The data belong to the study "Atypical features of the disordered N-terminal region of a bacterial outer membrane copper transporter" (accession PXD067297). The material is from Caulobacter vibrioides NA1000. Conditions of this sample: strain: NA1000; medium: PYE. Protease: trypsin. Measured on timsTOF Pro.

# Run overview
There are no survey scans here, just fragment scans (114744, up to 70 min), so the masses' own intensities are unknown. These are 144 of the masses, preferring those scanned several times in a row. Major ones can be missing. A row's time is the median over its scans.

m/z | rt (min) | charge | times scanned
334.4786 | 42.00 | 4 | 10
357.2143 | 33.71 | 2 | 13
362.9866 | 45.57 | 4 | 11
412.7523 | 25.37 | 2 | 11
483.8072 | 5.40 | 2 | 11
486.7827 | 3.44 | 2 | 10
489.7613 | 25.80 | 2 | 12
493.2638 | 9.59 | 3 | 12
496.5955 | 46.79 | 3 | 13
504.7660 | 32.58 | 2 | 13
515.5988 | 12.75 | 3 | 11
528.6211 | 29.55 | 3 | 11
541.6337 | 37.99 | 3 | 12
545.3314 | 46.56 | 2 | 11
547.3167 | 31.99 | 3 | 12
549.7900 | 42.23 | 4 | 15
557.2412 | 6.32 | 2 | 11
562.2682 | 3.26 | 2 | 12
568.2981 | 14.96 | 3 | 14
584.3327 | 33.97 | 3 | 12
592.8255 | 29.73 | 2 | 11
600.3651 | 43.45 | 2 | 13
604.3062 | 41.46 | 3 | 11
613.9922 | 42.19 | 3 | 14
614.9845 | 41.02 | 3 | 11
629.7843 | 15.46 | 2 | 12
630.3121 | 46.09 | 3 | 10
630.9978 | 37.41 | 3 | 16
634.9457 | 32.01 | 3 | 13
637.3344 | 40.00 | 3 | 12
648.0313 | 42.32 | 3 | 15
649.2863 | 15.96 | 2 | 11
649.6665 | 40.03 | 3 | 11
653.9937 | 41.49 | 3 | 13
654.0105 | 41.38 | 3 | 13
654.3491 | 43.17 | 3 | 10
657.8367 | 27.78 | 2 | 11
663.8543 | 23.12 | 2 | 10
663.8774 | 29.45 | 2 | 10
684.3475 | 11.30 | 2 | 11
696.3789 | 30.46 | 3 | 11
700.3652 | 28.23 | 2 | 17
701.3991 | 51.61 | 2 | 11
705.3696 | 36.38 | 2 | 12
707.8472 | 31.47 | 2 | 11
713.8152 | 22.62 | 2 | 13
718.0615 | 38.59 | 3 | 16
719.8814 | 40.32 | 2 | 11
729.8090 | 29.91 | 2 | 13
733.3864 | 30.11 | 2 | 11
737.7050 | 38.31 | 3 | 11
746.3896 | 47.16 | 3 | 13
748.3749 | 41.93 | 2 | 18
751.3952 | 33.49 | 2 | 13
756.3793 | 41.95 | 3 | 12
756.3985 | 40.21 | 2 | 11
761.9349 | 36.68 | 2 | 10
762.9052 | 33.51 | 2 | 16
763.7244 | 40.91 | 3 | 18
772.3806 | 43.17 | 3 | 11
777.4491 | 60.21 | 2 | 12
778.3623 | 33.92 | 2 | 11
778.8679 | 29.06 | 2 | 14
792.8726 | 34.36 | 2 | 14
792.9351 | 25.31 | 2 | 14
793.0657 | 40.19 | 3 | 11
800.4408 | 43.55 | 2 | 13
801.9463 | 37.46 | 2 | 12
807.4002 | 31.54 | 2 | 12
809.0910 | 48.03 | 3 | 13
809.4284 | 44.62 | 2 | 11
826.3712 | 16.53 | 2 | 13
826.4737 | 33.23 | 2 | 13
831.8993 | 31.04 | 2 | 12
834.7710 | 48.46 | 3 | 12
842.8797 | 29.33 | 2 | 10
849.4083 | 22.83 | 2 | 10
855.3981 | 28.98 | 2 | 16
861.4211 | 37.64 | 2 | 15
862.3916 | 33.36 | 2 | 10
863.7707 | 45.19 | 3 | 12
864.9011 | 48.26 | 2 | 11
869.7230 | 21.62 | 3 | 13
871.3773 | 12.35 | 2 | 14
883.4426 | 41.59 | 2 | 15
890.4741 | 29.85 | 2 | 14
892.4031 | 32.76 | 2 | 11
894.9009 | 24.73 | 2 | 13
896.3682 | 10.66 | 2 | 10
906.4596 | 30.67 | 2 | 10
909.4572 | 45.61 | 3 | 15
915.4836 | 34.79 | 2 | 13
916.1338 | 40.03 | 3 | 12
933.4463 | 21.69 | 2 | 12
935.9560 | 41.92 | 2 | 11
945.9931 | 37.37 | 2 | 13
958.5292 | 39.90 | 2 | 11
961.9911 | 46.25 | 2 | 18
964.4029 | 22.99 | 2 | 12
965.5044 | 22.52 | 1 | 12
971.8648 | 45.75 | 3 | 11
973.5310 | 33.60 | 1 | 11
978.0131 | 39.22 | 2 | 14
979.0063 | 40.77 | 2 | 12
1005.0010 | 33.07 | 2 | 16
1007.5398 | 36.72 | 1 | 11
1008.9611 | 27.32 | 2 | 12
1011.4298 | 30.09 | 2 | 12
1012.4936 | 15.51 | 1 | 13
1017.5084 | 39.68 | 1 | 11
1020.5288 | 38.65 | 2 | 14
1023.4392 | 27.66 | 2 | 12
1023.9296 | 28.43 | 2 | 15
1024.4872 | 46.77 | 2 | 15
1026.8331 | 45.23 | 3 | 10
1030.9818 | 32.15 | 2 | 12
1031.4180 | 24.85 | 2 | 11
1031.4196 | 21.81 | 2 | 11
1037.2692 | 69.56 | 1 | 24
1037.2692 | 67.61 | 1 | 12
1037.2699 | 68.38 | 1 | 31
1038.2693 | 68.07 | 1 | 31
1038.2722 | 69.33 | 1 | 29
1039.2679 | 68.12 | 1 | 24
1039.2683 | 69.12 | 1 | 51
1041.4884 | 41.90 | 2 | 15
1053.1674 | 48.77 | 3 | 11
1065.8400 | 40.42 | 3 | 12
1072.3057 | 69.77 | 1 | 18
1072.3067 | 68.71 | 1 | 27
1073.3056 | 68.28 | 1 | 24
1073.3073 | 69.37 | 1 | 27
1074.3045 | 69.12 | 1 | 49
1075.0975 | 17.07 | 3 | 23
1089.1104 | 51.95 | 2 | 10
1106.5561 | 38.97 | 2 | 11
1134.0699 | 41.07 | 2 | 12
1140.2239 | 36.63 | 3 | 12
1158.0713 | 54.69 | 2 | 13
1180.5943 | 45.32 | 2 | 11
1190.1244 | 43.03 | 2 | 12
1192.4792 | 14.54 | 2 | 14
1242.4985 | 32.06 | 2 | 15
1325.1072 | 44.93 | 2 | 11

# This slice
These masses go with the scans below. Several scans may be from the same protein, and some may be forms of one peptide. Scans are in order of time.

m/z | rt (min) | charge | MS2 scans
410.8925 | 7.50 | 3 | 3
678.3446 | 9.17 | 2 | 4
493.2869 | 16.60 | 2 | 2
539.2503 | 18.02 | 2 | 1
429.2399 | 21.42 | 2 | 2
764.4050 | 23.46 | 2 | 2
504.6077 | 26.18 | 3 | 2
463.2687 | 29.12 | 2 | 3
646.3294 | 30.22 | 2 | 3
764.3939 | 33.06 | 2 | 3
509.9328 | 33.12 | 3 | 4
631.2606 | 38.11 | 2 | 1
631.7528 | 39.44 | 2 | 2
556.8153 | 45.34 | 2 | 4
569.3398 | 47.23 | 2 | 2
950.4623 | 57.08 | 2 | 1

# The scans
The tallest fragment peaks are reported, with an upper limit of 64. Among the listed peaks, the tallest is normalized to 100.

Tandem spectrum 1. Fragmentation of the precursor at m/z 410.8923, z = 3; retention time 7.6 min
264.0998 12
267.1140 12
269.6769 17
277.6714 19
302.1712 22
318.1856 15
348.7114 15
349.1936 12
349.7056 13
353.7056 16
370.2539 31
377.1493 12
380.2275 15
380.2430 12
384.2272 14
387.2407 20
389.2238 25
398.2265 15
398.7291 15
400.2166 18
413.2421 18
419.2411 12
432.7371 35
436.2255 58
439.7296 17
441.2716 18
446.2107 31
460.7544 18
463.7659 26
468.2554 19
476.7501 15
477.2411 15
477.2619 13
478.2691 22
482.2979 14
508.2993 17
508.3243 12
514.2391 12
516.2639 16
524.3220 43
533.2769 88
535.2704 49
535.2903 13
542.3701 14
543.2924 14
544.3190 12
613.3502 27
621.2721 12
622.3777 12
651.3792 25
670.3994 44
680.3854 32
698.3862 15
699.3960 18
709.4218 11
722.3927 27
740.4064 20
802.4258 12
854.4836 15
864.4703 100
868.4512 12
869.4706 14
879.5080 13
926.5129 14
Fragment assignments: no ion series assigned
Peptide call: none found

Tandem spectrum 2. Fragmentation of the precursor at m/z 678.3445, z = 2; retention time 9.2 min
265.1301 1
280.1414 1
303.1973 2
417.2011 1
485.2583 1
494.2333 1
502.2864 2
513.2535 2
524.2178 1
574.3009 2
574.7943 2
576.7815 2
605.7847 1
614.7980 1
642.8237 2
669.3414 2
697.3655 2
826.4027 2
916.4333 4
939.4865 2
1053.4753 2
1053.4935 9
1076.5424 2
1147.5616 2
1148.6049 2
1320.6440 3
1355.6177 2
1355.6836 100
Fragment assignments: 303.1973 y3 +VGK, 697.3655 y7, 826.4027 y8 +E, 939.4865 y9 +L, 1076.5424 y10 +H, 574.3009 y11^2 +A, 642.8237 y12^2 +H, 280.1414 b3 +AHA, 417.2011 b4 +H, 916.4333 b9, 1053.4935 b10 +H, 576.7815 b11^2 +V, 669.3414 precursor-H2O^2, 1355.6836 precursor
Peptide call: AHAHLEAGEHVGK (near certain, 99%)

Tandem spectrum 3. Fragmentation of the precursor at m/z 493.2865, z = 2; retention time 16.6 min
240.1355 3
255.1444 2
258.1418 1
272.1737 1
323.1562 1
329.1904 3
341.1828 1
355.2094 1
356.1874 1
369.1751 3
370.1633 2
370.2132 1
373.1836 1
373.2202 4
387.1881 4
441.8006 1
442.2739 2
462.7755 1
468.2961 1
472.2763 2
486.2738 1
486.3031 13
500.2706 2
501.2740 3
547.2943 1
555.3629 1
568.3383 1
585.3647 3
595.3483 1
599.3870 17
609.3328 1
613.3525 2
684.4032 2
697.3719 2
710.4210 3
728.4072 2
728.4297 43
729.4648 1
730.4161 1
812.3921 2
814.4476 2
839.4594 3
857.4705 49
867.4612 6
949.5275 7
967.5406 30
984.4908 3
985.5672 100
Fragment assignments: 272.1737 y2 +PR, 373.2202 y3 +T, 486.3031 y4 +I, 599.3870 y5 +L, 728.4297 y6 +E, 857.4705 y7 +E, 258.1418 b2 +KE, 387.1881 b3 +E, 500.2706 b4 +L, 613.3525 b5 +I, 255.1444 y2-NH3, 355.2094 y3-H2O, 356.1874 y3-NH3, 468.2961 y4-H2O, 710.4210 y6-H2O, 839.4594 y7-H2O, 240.1355 b2-H2O, 369.1751 b3-H2O, 370.1633 b3-NH3, 595.3483 b5-H2O, 697.3719 b6-NH3, 472.2763 a4, 985.5672 precursor
Peptide call: KEELITPR (near certain, 99%)

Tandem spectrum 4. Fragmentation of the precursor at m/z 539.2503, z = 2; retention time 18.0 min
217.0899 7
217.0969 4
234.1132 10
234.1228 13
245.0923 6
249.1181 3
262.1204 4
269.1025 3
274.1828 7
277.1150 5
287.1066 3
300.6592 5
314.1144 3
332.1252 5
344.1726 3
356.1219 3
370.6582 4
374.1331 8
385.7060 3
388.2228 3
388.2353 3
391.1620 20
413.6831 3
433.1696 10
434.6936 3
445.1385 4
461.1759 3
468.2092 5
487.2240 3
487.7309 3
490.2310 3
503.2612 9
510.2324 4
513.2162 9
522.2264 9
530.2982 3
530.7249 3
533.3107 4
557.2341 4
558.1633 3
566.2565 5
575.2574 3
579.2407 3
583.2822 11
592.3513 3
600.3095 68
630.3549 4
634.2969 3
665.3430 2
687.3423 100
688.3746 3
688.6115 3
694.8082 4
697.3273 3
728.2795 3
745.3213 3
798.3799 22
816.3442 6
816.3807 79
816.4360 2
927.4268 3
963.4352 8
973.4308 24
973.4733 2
Fragment assignments: 274.1828 y2 +VR, 388.2353 y3 +N, 503.2612 y4 +D, 600.3095 y5 +P, 300.6592 y5^2, 687.3423 y6 +S, 344.1726 y6^2, 816.3807 y7 +E, 963.4352 y8 +F, 262.1204 b2 +NF, 391.1620 b3 +E, 575.2574 b5 +SP, 583.2822 y5-NH3, 798.3799 y7-H2O, 245.0923 b2-NH3, 374.1331 b3-NH3, 461.1759 b4-NH3, 557.2341 b5-H2O, 234.1228 a2
Peptide call: NFESPDNVR (near certain, 99%)

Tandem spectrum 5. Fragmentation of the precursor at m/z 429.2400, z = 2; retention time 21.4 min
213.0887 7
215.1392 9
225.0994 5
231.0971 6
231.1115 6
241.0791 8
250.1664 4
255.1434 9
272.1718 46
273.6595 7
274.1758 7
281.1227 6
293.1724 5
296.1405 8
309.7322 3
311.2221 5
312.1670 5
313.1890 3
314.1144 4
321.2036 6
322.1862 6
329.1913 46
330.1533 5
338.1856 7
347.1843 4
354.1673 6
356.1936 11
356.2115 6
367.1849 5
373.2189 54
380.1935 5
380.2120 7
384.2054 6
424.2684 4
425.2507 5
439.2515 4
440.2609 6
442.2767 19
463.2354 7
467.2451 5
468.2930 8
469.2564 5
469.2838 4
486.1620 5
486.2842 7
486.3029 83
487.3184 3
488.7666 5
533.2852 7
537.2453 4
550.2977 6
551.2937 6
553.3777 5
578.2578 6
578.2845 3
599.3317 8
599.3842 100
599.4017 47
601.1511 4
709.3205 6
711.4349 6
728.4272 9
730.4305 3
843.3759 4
Compared with scan 3, the neutral mass is about 128.09 Da lighter. Recurring here: that scan's y2, y3, y4, y5 and y6.
Fragment assignments: 272.1718 y2 +PR, 373.2189 y3 +T, 486.3029 y4 +I, 599.3842 y5 +L, 728.4272 y6 +E, 255.1434 y2-NH3, 356.1936 y3-NH3, 468.2930 y4-H2O, 241.0791 b2-H2O, 354.1673 b3-H2O, 467.2451 b4-H2O, 231.0971 a2, 215.1392 int(IT)
Peptide call: EELITPR (near certain, 99%)

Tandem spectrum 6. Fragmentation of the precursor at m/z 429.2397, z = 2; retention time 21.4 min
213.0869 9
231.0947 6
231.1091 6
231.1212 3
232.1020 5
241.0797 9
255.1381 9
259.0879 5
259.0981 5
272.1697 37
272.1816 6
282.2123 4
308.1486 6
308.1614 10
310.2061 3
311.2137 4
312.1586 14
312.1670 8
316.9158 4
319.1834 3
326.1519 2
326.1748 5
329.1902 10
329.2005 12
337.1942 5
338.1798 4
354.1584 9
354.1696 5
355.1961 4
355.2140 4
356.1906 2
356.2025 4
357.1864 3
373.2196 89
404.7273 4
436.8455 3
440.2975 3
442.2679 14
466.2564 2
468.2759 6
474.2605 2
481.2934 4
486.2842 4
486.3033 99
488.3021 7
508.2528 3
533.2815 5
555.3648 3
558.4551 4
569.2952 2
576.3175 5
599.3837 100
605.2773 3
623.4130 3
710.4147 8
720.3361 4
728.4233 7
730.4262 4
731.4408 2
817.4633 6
Same precursor as scan 5 and at about the same time. Recurring here: scan 5's y2, y3, y4, y5 and y6.
Fragment assignments: 272.1697 y2 +PR, 373.2196 y3 +T, 486.3033 y4 +I, 599.3837 y5 +L, 728.4233 y6 +E, 259.0879 b2 +EE, 355.2140 y3-H2O, 356.1906 y3-NH3, 710.4147 y6-H2O, 356.2025 y6-NH3^2, 241.0797 b2-H2O, 354.1696 b3-H2O, 231.0947 a2
Peptide call: EELITPR (near certain, 99%)

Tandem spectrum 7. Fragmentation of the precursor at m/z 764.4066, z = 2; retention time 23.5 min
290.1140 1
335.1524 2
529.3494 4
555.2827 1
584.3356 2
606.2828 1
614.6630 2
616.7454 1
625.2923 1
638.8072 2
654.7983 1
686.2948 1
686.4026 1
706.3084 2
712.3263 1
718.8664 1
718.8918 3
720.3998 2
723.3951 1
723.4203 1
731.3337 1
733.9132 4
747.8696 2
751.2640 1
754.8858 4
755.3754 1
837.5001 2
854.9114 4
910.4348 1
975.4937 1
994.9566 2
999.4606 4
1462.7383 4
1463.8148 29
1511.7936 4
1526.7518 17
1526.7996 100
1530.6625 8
Fragment assignments: 529.3494 y4, 584.3356 y10^2, 290.1140 b3 +M[Oxidation]AA, 999.4606 b10, 723.4203 y6-H2O
Peptide call: M[Oxidation]AAAGVNRPDLLQR (toss-up, 60%)

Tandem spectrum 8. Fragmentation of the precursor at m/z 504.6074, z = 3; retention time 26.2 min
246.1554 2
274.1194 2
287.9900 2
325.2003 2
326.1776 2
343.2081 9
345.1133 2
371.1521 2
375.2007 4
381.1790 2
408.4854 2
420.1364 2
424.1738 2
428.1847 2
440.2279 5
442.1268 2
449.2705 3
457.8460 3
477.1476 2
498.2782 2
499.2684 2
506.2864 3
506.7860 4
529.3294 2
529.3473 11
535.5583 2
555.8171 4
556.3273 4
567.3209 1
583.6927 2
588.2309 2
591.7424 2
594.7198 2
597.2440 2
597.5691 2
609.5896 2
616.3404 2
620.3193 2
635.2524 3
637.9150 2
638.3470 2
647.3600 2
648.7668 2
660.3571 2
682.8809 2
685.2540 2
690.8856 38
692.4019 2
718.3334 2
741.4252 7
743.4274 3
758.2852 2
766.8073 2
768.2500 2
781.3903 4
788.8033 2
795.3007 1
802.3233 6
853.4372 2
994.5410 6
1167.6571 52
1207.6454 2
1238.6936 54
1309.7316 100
Fragment assignments: 529.3473 y4, 741.4252 y6 +PD, 449.2705 y7^2 +R, 506.2864 y8^2 +N, 555.8171 y9^2 +V, 1167.6571 y10 +G, 1238.6936 y11 +A, 1309.7316 y12 +A, 690.8856 y13^2 +A, 274.1194 b3 +MAA, 994.5410 y8-NH3, 660.3571 b13-H2O^2
Peptide call: MAAAGVNRPDLLQR (near certain, 99%)

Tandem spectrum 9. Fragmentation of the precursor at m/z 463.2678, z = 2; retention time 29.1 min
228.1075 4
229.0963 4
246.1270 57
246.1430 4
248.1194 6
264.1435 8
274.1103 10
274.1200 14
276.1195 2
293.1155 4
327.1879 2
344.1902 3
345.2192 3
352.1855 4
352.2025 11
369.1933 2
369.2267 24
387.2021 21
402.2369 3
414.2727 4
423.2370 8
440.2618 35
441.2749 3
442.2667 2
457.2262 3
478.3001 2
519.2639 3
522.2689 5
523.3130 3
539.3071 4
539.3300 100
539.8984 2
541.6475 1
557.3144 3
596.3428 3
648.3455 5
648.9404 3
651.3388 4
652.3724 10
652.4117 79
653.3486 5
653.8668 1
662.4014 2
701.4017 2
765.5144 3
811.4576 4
Fragment assignments: 369.2267 y3 +PPR, 440.2618 y4 +A, 539.3300 y5 +V, 652.4117 y6 +I, 274.1200 b2 +C[Carbamidomethyl]L, 387.2021 b3 +I, 557.3144 b5 +VA, 352.2025 y3-NH3, 423.2370 y4-NH3, 369.1933 b3-H2O, 539.3071 b5-H2O, 246.1270 a2
Peptide call: C[Carbamidomethyl]LIVAPPR (near certain, 99%)

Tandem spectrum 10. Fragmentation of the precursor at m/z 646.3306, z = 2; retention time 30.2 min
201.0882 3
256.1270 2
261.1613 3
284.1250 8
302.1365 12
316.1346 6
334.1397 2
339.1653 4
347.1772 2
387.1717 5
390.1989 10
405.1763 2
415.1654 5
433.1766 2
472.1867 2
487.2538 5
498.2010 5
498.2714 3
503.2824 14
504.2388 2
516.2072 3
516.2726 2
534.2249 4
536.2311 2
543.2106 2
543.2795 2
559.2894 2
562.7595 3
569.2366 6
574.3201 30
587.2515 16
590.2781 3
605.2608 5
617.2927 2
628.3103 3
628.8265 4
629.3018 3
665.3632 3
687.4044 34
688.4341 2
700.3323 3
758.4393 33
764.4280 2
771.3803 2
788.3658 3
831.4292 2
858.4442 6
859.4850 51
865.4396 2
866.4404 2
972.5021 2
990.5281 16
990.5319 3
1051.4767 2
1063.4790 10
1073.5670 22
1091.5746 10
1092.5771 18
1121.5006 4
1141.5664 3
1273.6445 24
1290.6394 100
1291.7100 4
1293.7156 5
Fragment assignments: 390.1989 y4, 503.2824 y5 +I, 574.3201 y6 +A, 687.4044 y7 +I, 758.4393 y8 +A, 859.4850 y9 +T, 990.5281 y10 +M, 1091.5746 y11 +T, 201.0882 b2 +AE, 302.1365 b3 +T, 433.1766 b4 +M, 534.2249 b5 +T, 605.2608 b6 +A, 487.2538 y10-NH3^2, 1073.5670 y11-H2O, 284.1250 b3-H2O, 415.1654 b4-H2O, 516.2072 b5-H2O, 587.2515 b6-H2O, 700.3323 b7-H2O, 771.3803 b8-H2O
Peptide call: AETMTAIAIEGGK (near certain, 99%)

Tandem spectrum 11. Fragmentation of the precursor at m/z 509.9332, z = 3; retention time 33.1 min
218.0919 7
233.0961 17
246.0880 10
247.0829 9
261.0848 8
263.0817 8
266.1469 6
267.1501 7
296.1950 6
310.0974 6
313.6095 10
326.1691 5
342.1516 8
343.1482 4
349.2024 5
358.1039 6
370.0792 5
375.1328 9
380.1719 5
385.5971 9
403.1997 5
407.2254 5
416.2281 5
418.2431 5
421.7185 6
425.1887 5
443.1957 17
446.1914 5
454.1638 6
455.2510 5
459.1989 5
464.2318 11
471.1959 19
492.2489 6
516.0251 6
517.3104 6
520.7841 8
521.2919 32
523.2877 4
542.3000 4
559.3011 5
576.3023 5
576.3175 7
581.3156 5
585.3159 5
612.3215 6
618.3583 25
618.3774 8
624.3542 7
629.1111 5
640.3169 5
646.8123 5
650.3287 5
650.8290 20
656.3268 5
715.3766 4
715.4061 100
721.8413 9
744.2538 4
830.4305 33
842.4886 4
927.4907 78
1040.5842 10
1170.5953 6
Fragment assignments: 418.2431 y3 +KDR, 517.3104 y4 +V, 618.3583 y5 +T, 715.4061 y6 +P, 830.4305 y7 +D, 927.4907 y8 +P, 1040.5842 y9 +L, 520.7841 y9^2, 585.3159 y10^2 +E, 650.8290 y11^2 +M, 349.2024 y6-H2O^2, 455.2510 y8-H2O^2, 576.3023 y10-H2O^2, 342.1516 b3-NH3, 471.1959 b4-NH3, 326.1691 int(LPD), 375.1328 int(NME)
Peptide call: LNMELPDPTVKDR (near certain, 99%)

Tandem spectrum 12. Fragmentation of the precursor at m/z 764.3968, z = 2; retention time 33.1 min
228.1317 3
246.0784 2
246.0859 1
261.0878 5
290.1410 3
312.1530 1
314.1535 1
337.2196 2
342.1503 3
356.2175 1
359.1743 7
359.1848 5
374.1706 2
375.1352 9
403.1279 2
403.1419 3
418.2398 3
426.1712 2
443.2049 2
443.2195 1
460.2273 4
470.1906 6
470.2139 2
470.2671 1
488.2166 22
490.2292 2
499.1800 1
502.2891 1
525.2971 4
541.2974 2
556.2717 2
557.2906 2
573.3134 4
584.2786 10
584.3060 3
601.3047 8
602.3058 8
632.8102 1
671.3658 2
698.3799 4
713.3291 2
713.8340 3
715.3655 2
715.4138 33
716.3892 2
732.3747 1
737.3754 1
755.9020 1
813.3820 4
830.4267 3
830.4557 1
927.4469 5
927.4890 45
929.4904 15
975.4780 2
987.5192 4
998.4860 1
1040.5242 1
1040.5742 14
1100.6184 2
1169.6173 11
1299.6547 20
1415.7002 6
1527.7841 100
Same neutral mass as scan 11, in a different charge state and at about the same time. Recurring here: scan 11's y3, y6, y7, y8 and y9.
Fragment assignments: 290.1410 y2 +DR, 418.2398 y3 +K, 715.4138 y6 +PTV, 830.4267 y7 +D, 927.4890 y8 +P, 1040.5742 y9 +L, 1169.6173 y10 +E, 228.1317 b2 +LN, 359.1743 b3 +M, 488.2166 b4 +E, 601.3047 b5 +L, 813.3820 b7 +PD, 698.3799 y6-NH3, 342.1503 b3-NH3, 584.2786 b5-NH3, 1527.7841 precursor, 261.0878 int(ME), 375.1352 int(NME), 541.2974 int(PTVKD)
Peptide call: LNMELPDPTVKDR (near certain, 99%)

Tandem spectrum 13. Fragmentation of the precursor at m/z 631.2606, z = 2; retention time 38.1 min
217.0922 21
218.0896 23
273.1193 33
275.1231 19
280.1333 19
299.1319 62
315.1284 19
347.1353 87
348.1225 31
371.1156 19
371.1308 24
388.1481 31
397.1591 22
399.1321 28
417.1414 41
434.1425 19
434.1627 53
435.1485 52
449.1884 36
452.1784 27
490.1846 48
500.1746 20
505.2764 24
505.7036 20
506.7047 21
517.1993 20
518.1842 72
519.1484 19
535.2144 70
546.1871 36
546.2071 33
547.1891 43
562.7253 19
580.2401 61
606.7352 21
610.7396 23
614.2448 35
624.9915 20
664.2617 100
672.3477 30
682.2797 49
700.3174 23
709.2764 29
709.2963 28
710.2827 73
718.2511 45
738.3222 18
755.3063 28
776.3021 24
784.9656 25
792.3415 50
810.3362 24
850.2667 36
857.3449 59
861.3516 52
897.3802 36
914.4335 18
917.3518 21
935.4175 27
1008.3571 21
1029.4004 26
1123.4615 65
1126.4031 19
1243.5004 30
Fragment assignments: 452.1784 y4, 580.2401 y5 +Q, 273.1193 b3 +TNG, 388.1481 b4 +D, 535.2144 b5 +F, 682.2797 b6 +F, 810.3362 b7 +Q, 897.3802 b8 +S, 347.1353 y3-H2O, 348.1225 y3-NH3, 434.1627 y4-H2O, 435.1485 y4-NH3, 709.2963 y6-H2O, 710.2827 y6-NH3, 857.3449 y7-NH3, 1029.4004 y9-NH3, 371.1156 b4-NH3, 517.1993 b5-H2O, 518.1842 b5-NH3, 664.2617 b6-H2O, 792.3415 b7-H2O
Peptide call: TNGDFFQSMNT (near certain, 99%)

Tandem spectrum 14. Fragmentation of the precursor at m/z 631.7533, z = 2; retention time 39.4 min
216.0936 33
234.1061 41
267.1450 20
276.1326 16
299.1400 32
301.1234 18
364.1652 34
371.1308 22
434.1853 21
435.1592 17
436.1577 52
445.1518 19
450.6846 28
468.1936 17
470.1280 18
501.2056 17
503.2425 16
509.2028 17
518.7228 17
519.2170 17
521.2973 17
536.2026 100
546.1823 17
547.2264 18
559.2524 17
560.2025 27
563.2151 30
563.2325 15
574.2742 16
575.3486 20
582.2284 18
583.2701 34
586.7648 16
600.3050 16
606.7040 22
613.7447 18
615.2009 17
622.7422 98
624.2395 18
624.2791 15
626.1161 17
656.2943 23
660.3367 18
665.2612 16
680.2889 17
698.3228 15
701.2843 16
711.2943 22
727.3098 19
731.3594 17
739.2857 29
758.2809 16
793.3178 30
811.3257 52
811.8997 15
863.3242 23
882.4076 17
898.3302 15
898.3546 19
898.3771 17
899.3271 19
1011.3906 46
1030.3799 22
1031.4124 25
Fragment assignments: 234.1061 y2 +NT, 727.3098 y6, 536.2026 b5, 811.3257 b7 +FQ, 898.3546 b8 +S, 216.0936 y2-H2O, 435.1592 y4-NH3, 563.2151 y5-NH3, 665.2612 b6-H2O, 793.3178 b7-H2O, 1011.3906 b9-H2O, 622.7422 precursor-H2O^2
Peptide call: TN[Deamidated]GDFFQSMNT (toss-up, 50%)

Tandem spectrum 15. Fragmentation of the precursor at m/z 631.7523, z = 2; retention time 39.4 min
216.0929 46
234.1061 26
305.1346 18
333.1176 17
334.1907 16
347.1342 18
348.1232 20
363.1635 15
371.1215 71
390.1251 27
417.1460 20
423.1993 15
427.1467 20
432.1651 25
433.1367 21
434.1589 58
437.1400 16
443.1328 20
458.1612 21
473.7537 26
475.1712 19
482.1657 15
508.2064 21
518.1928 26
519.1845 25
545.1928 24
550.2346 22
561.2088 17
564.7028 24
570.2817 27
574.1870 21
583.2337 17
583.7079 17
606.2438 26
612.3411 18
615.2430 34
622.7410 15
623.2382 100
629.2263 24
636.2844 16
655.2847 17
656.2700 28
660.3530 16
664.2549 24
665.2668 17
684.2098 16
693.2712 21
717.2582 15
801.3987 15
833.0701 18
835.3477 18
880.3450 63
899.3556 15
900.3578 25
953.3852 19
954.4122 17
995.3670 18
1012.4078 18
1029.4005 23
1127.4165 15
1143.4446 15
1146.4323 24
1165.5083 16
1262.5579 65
Fragment assignments: 234.1061 y2 +NT, 1029.4005 b9, 1143.4446 b10 +N, 347.1342 y3-H2O, 348.1232 y3-NH3, 371.1215 b4-H2O, 518.1928 b5-H2O, 665.2668 b6-H2O, 880.3450 b8-H2O, 622.7410 precursor-H2O^2, 623.2382 precursor-NH3^2, 363.1635 int(FQS), 423.1993 int(FFQ)
Peptide call: TN[Deamidated]GDFFQSMNT (long shot, 35%)

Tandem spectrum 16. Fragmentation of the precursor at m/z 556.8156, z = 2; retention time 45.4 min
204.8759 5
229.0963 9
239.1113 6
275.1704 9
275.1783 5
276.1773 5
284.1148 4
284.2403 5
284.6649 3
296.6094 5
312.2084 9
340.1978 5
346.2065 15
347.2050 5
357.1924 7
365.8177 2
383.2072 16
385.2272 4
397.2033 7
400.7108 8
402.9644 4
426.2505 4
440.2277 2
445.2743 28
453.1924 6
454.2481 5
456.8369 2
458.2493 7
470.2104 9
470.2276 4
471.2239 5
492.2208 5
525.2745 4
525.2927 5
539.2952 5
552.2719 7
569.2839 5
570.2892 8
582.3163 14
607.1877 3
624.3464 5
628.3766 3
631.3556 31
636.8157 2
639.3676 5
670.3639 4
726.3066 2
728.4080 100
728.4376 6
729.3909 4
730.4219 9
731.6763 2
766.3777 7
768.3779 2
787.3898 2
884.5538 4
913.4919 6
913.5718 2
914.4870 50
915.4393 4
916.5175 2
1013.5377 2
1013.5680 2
Fragment assignments: 275.1704 y3 +AGK, 346.2065 y4 +A, 445.2743 y5 +V, 631.3556 y6 +W, 728.4080 y7 +P, 914.4870 y8 +W, 1013.5680 y9 +V, 385.2272 b3 +VVW, 357.1924 int(WVA), 383.2072 int(VWP), 569.2839 int(VWPW)
Peptide call: VVWPWVAAGK (near certain, 99%)

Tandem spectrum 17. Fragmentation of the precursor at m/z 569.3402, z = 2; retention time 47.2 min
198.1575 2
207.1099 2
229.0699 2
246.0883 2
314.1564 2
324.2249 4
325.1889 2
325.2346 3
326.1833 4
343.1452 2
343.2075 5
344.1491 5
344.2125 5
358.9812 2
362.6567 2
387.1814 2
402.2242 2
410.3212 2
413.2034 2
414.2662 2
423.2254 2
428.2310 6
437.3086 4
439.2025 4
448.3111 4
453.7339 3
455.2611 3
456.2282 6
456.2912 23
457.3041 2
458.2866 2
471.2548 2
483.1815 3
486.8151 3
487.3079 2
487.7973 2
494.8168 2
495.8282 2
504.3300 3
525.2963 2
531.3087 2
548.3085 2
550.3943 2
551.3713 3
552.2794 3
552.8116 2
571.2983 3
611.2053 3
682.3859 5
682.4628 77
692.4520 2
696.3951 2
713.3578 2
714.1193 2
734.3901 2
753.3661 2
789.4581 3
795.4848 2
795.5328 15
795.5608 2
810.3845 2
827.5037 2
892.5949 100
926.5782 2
Fragment assignments: 343.2075 y3 +PAR, 456.2912 y4 +I, 682.4628 y6 +IL, 795.5328 y7 +L, 892.5949 y8 +P, 246.0883 b2 +MN, 343.1452 b3 +P, 456.2282 b4 +L, 682.3859 b6 +IL, 795.4848 b7 +I, 326.1833 y3-NH3, 439.2025 b4-NH3, 552.2794 b5-NH3, 428.2310 a4, 324.2249 int(PLI), 437.3086 int(PLIL), 550.3943 int(PLILI)
Peptide call: MNPLILIPAR (near certain, 98%)

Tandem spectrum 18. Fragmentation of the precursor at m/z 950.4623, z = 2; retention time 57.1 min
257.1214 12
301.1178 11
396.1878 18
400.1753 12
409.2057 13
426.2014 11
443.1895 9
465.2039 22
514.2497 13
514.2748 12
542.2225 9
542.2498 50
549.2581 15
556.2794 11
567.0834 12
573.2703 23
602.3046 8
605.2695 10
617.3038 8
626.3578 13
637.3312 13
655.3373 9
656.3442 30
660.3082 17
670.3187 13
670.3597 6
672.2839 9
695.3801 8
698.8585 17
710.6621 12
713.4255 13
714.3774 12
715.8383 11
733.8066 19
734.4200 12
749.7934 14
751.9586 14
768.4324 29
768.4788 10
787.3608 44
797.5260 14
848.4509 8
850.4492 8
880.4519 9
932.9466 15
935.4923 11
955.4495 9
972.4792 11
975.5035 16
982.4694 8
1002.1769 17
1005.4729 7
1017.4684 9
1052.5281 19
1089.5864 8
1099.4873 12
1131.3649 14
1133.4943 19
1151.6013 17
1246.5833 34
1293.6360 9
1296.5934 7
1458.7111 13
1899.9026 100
Fragment assignments: 409.2057 y3 +FDK, 787.3608 y7, 1017.4684 y9 +MV, 257.1214 b4, 443.1895 b6 +AD, 542.2498 b7 +V, 655.3373 b8 +I, 768.4324 b9 +L, 637.3312 b8-H2O, 1899.9026 precursor
Peptide call: AAGGADVILDMVGASYFDK (very likely, 90%)

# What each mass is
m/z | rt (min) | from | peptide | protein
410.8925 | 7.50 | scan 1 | unknown | -
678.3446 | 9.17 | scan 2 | AHAHLEAGEHVGK | NAD(P)H quinone oxidoreductase, PIG3 family (A0A0H3CBI0)
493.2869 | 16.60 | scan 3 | KEELITPR | rho
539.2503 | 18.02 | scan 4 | NFESPDNVR | rho
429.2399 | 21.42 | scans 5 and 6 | EELITPR | rho
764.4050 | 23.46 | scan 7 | M[Oxidation]AAAGVNRPDLLQR (uncertain) | NAD(P)H quinone oxidoreductase, PIG3 family (A0A0H3CBI0), if the peptide is right
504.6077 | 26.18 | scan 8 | MAAAGVNRPDLLQR | NAD(P)H quinone oxidoreductase, PIG3 family (A0A0H3CBI0)
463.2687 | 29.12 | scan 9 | C[Carbamidomethyl]LIVAPPR | rho
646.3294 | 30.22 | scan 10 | AETMTAIAIEGGK | NAD(P)H quinone oxidoreductase, PIG3 family (A0A0H3CBI0)
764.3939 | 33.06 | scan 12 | LNMELPDPTVKDR | rho
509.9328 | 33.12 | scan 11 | LNMELPDPTVKDR | rho
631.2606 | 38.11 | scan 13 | TNGDFFQSMNT | rho
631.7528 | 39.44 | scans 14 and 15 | TN[Deamidated]GDFFQSMNT (only a guess) | rho, if the peptide is right
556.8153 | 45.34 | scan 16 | VVWPWVAAGK | NAD(P)H quinone oxidoreductase, PIG3 family (A0A0H3CBI0)
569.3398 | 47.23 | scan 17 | MNPLILIPAR | 3-deoxy-manno-octulosonate cytidylyltransferase (A0A0H3CB80)
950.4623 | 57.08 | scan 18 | AAGGADVILDMVGASYFDK | NAD(P)H quinone oxidoreductase, PIG3 family (A0A0H3CBI0)

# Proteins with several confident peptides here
- Scans 2, 8, 10, 16 and 18: 5 peptides of NAD(P)H quinone oxidoreductase, PIG3 family (CCNA_03402, A0A0H3CBI0). These scans cover residues 2-14, 39-52, 204-222, 281-290 and 307-319 of its 324 residues. Scan 7 may belong here too.
- Scans 3, 4, 5, 6, 9, 11, 12 and 13: 6 peptides of Transcription termination factor Rho (rho, A0A0H3CG88). These scans cover residues 179-187, 204-216, 233-240, 426-433 and 467-477 of its 477 residues. Scans 14 and 15 may belong here too.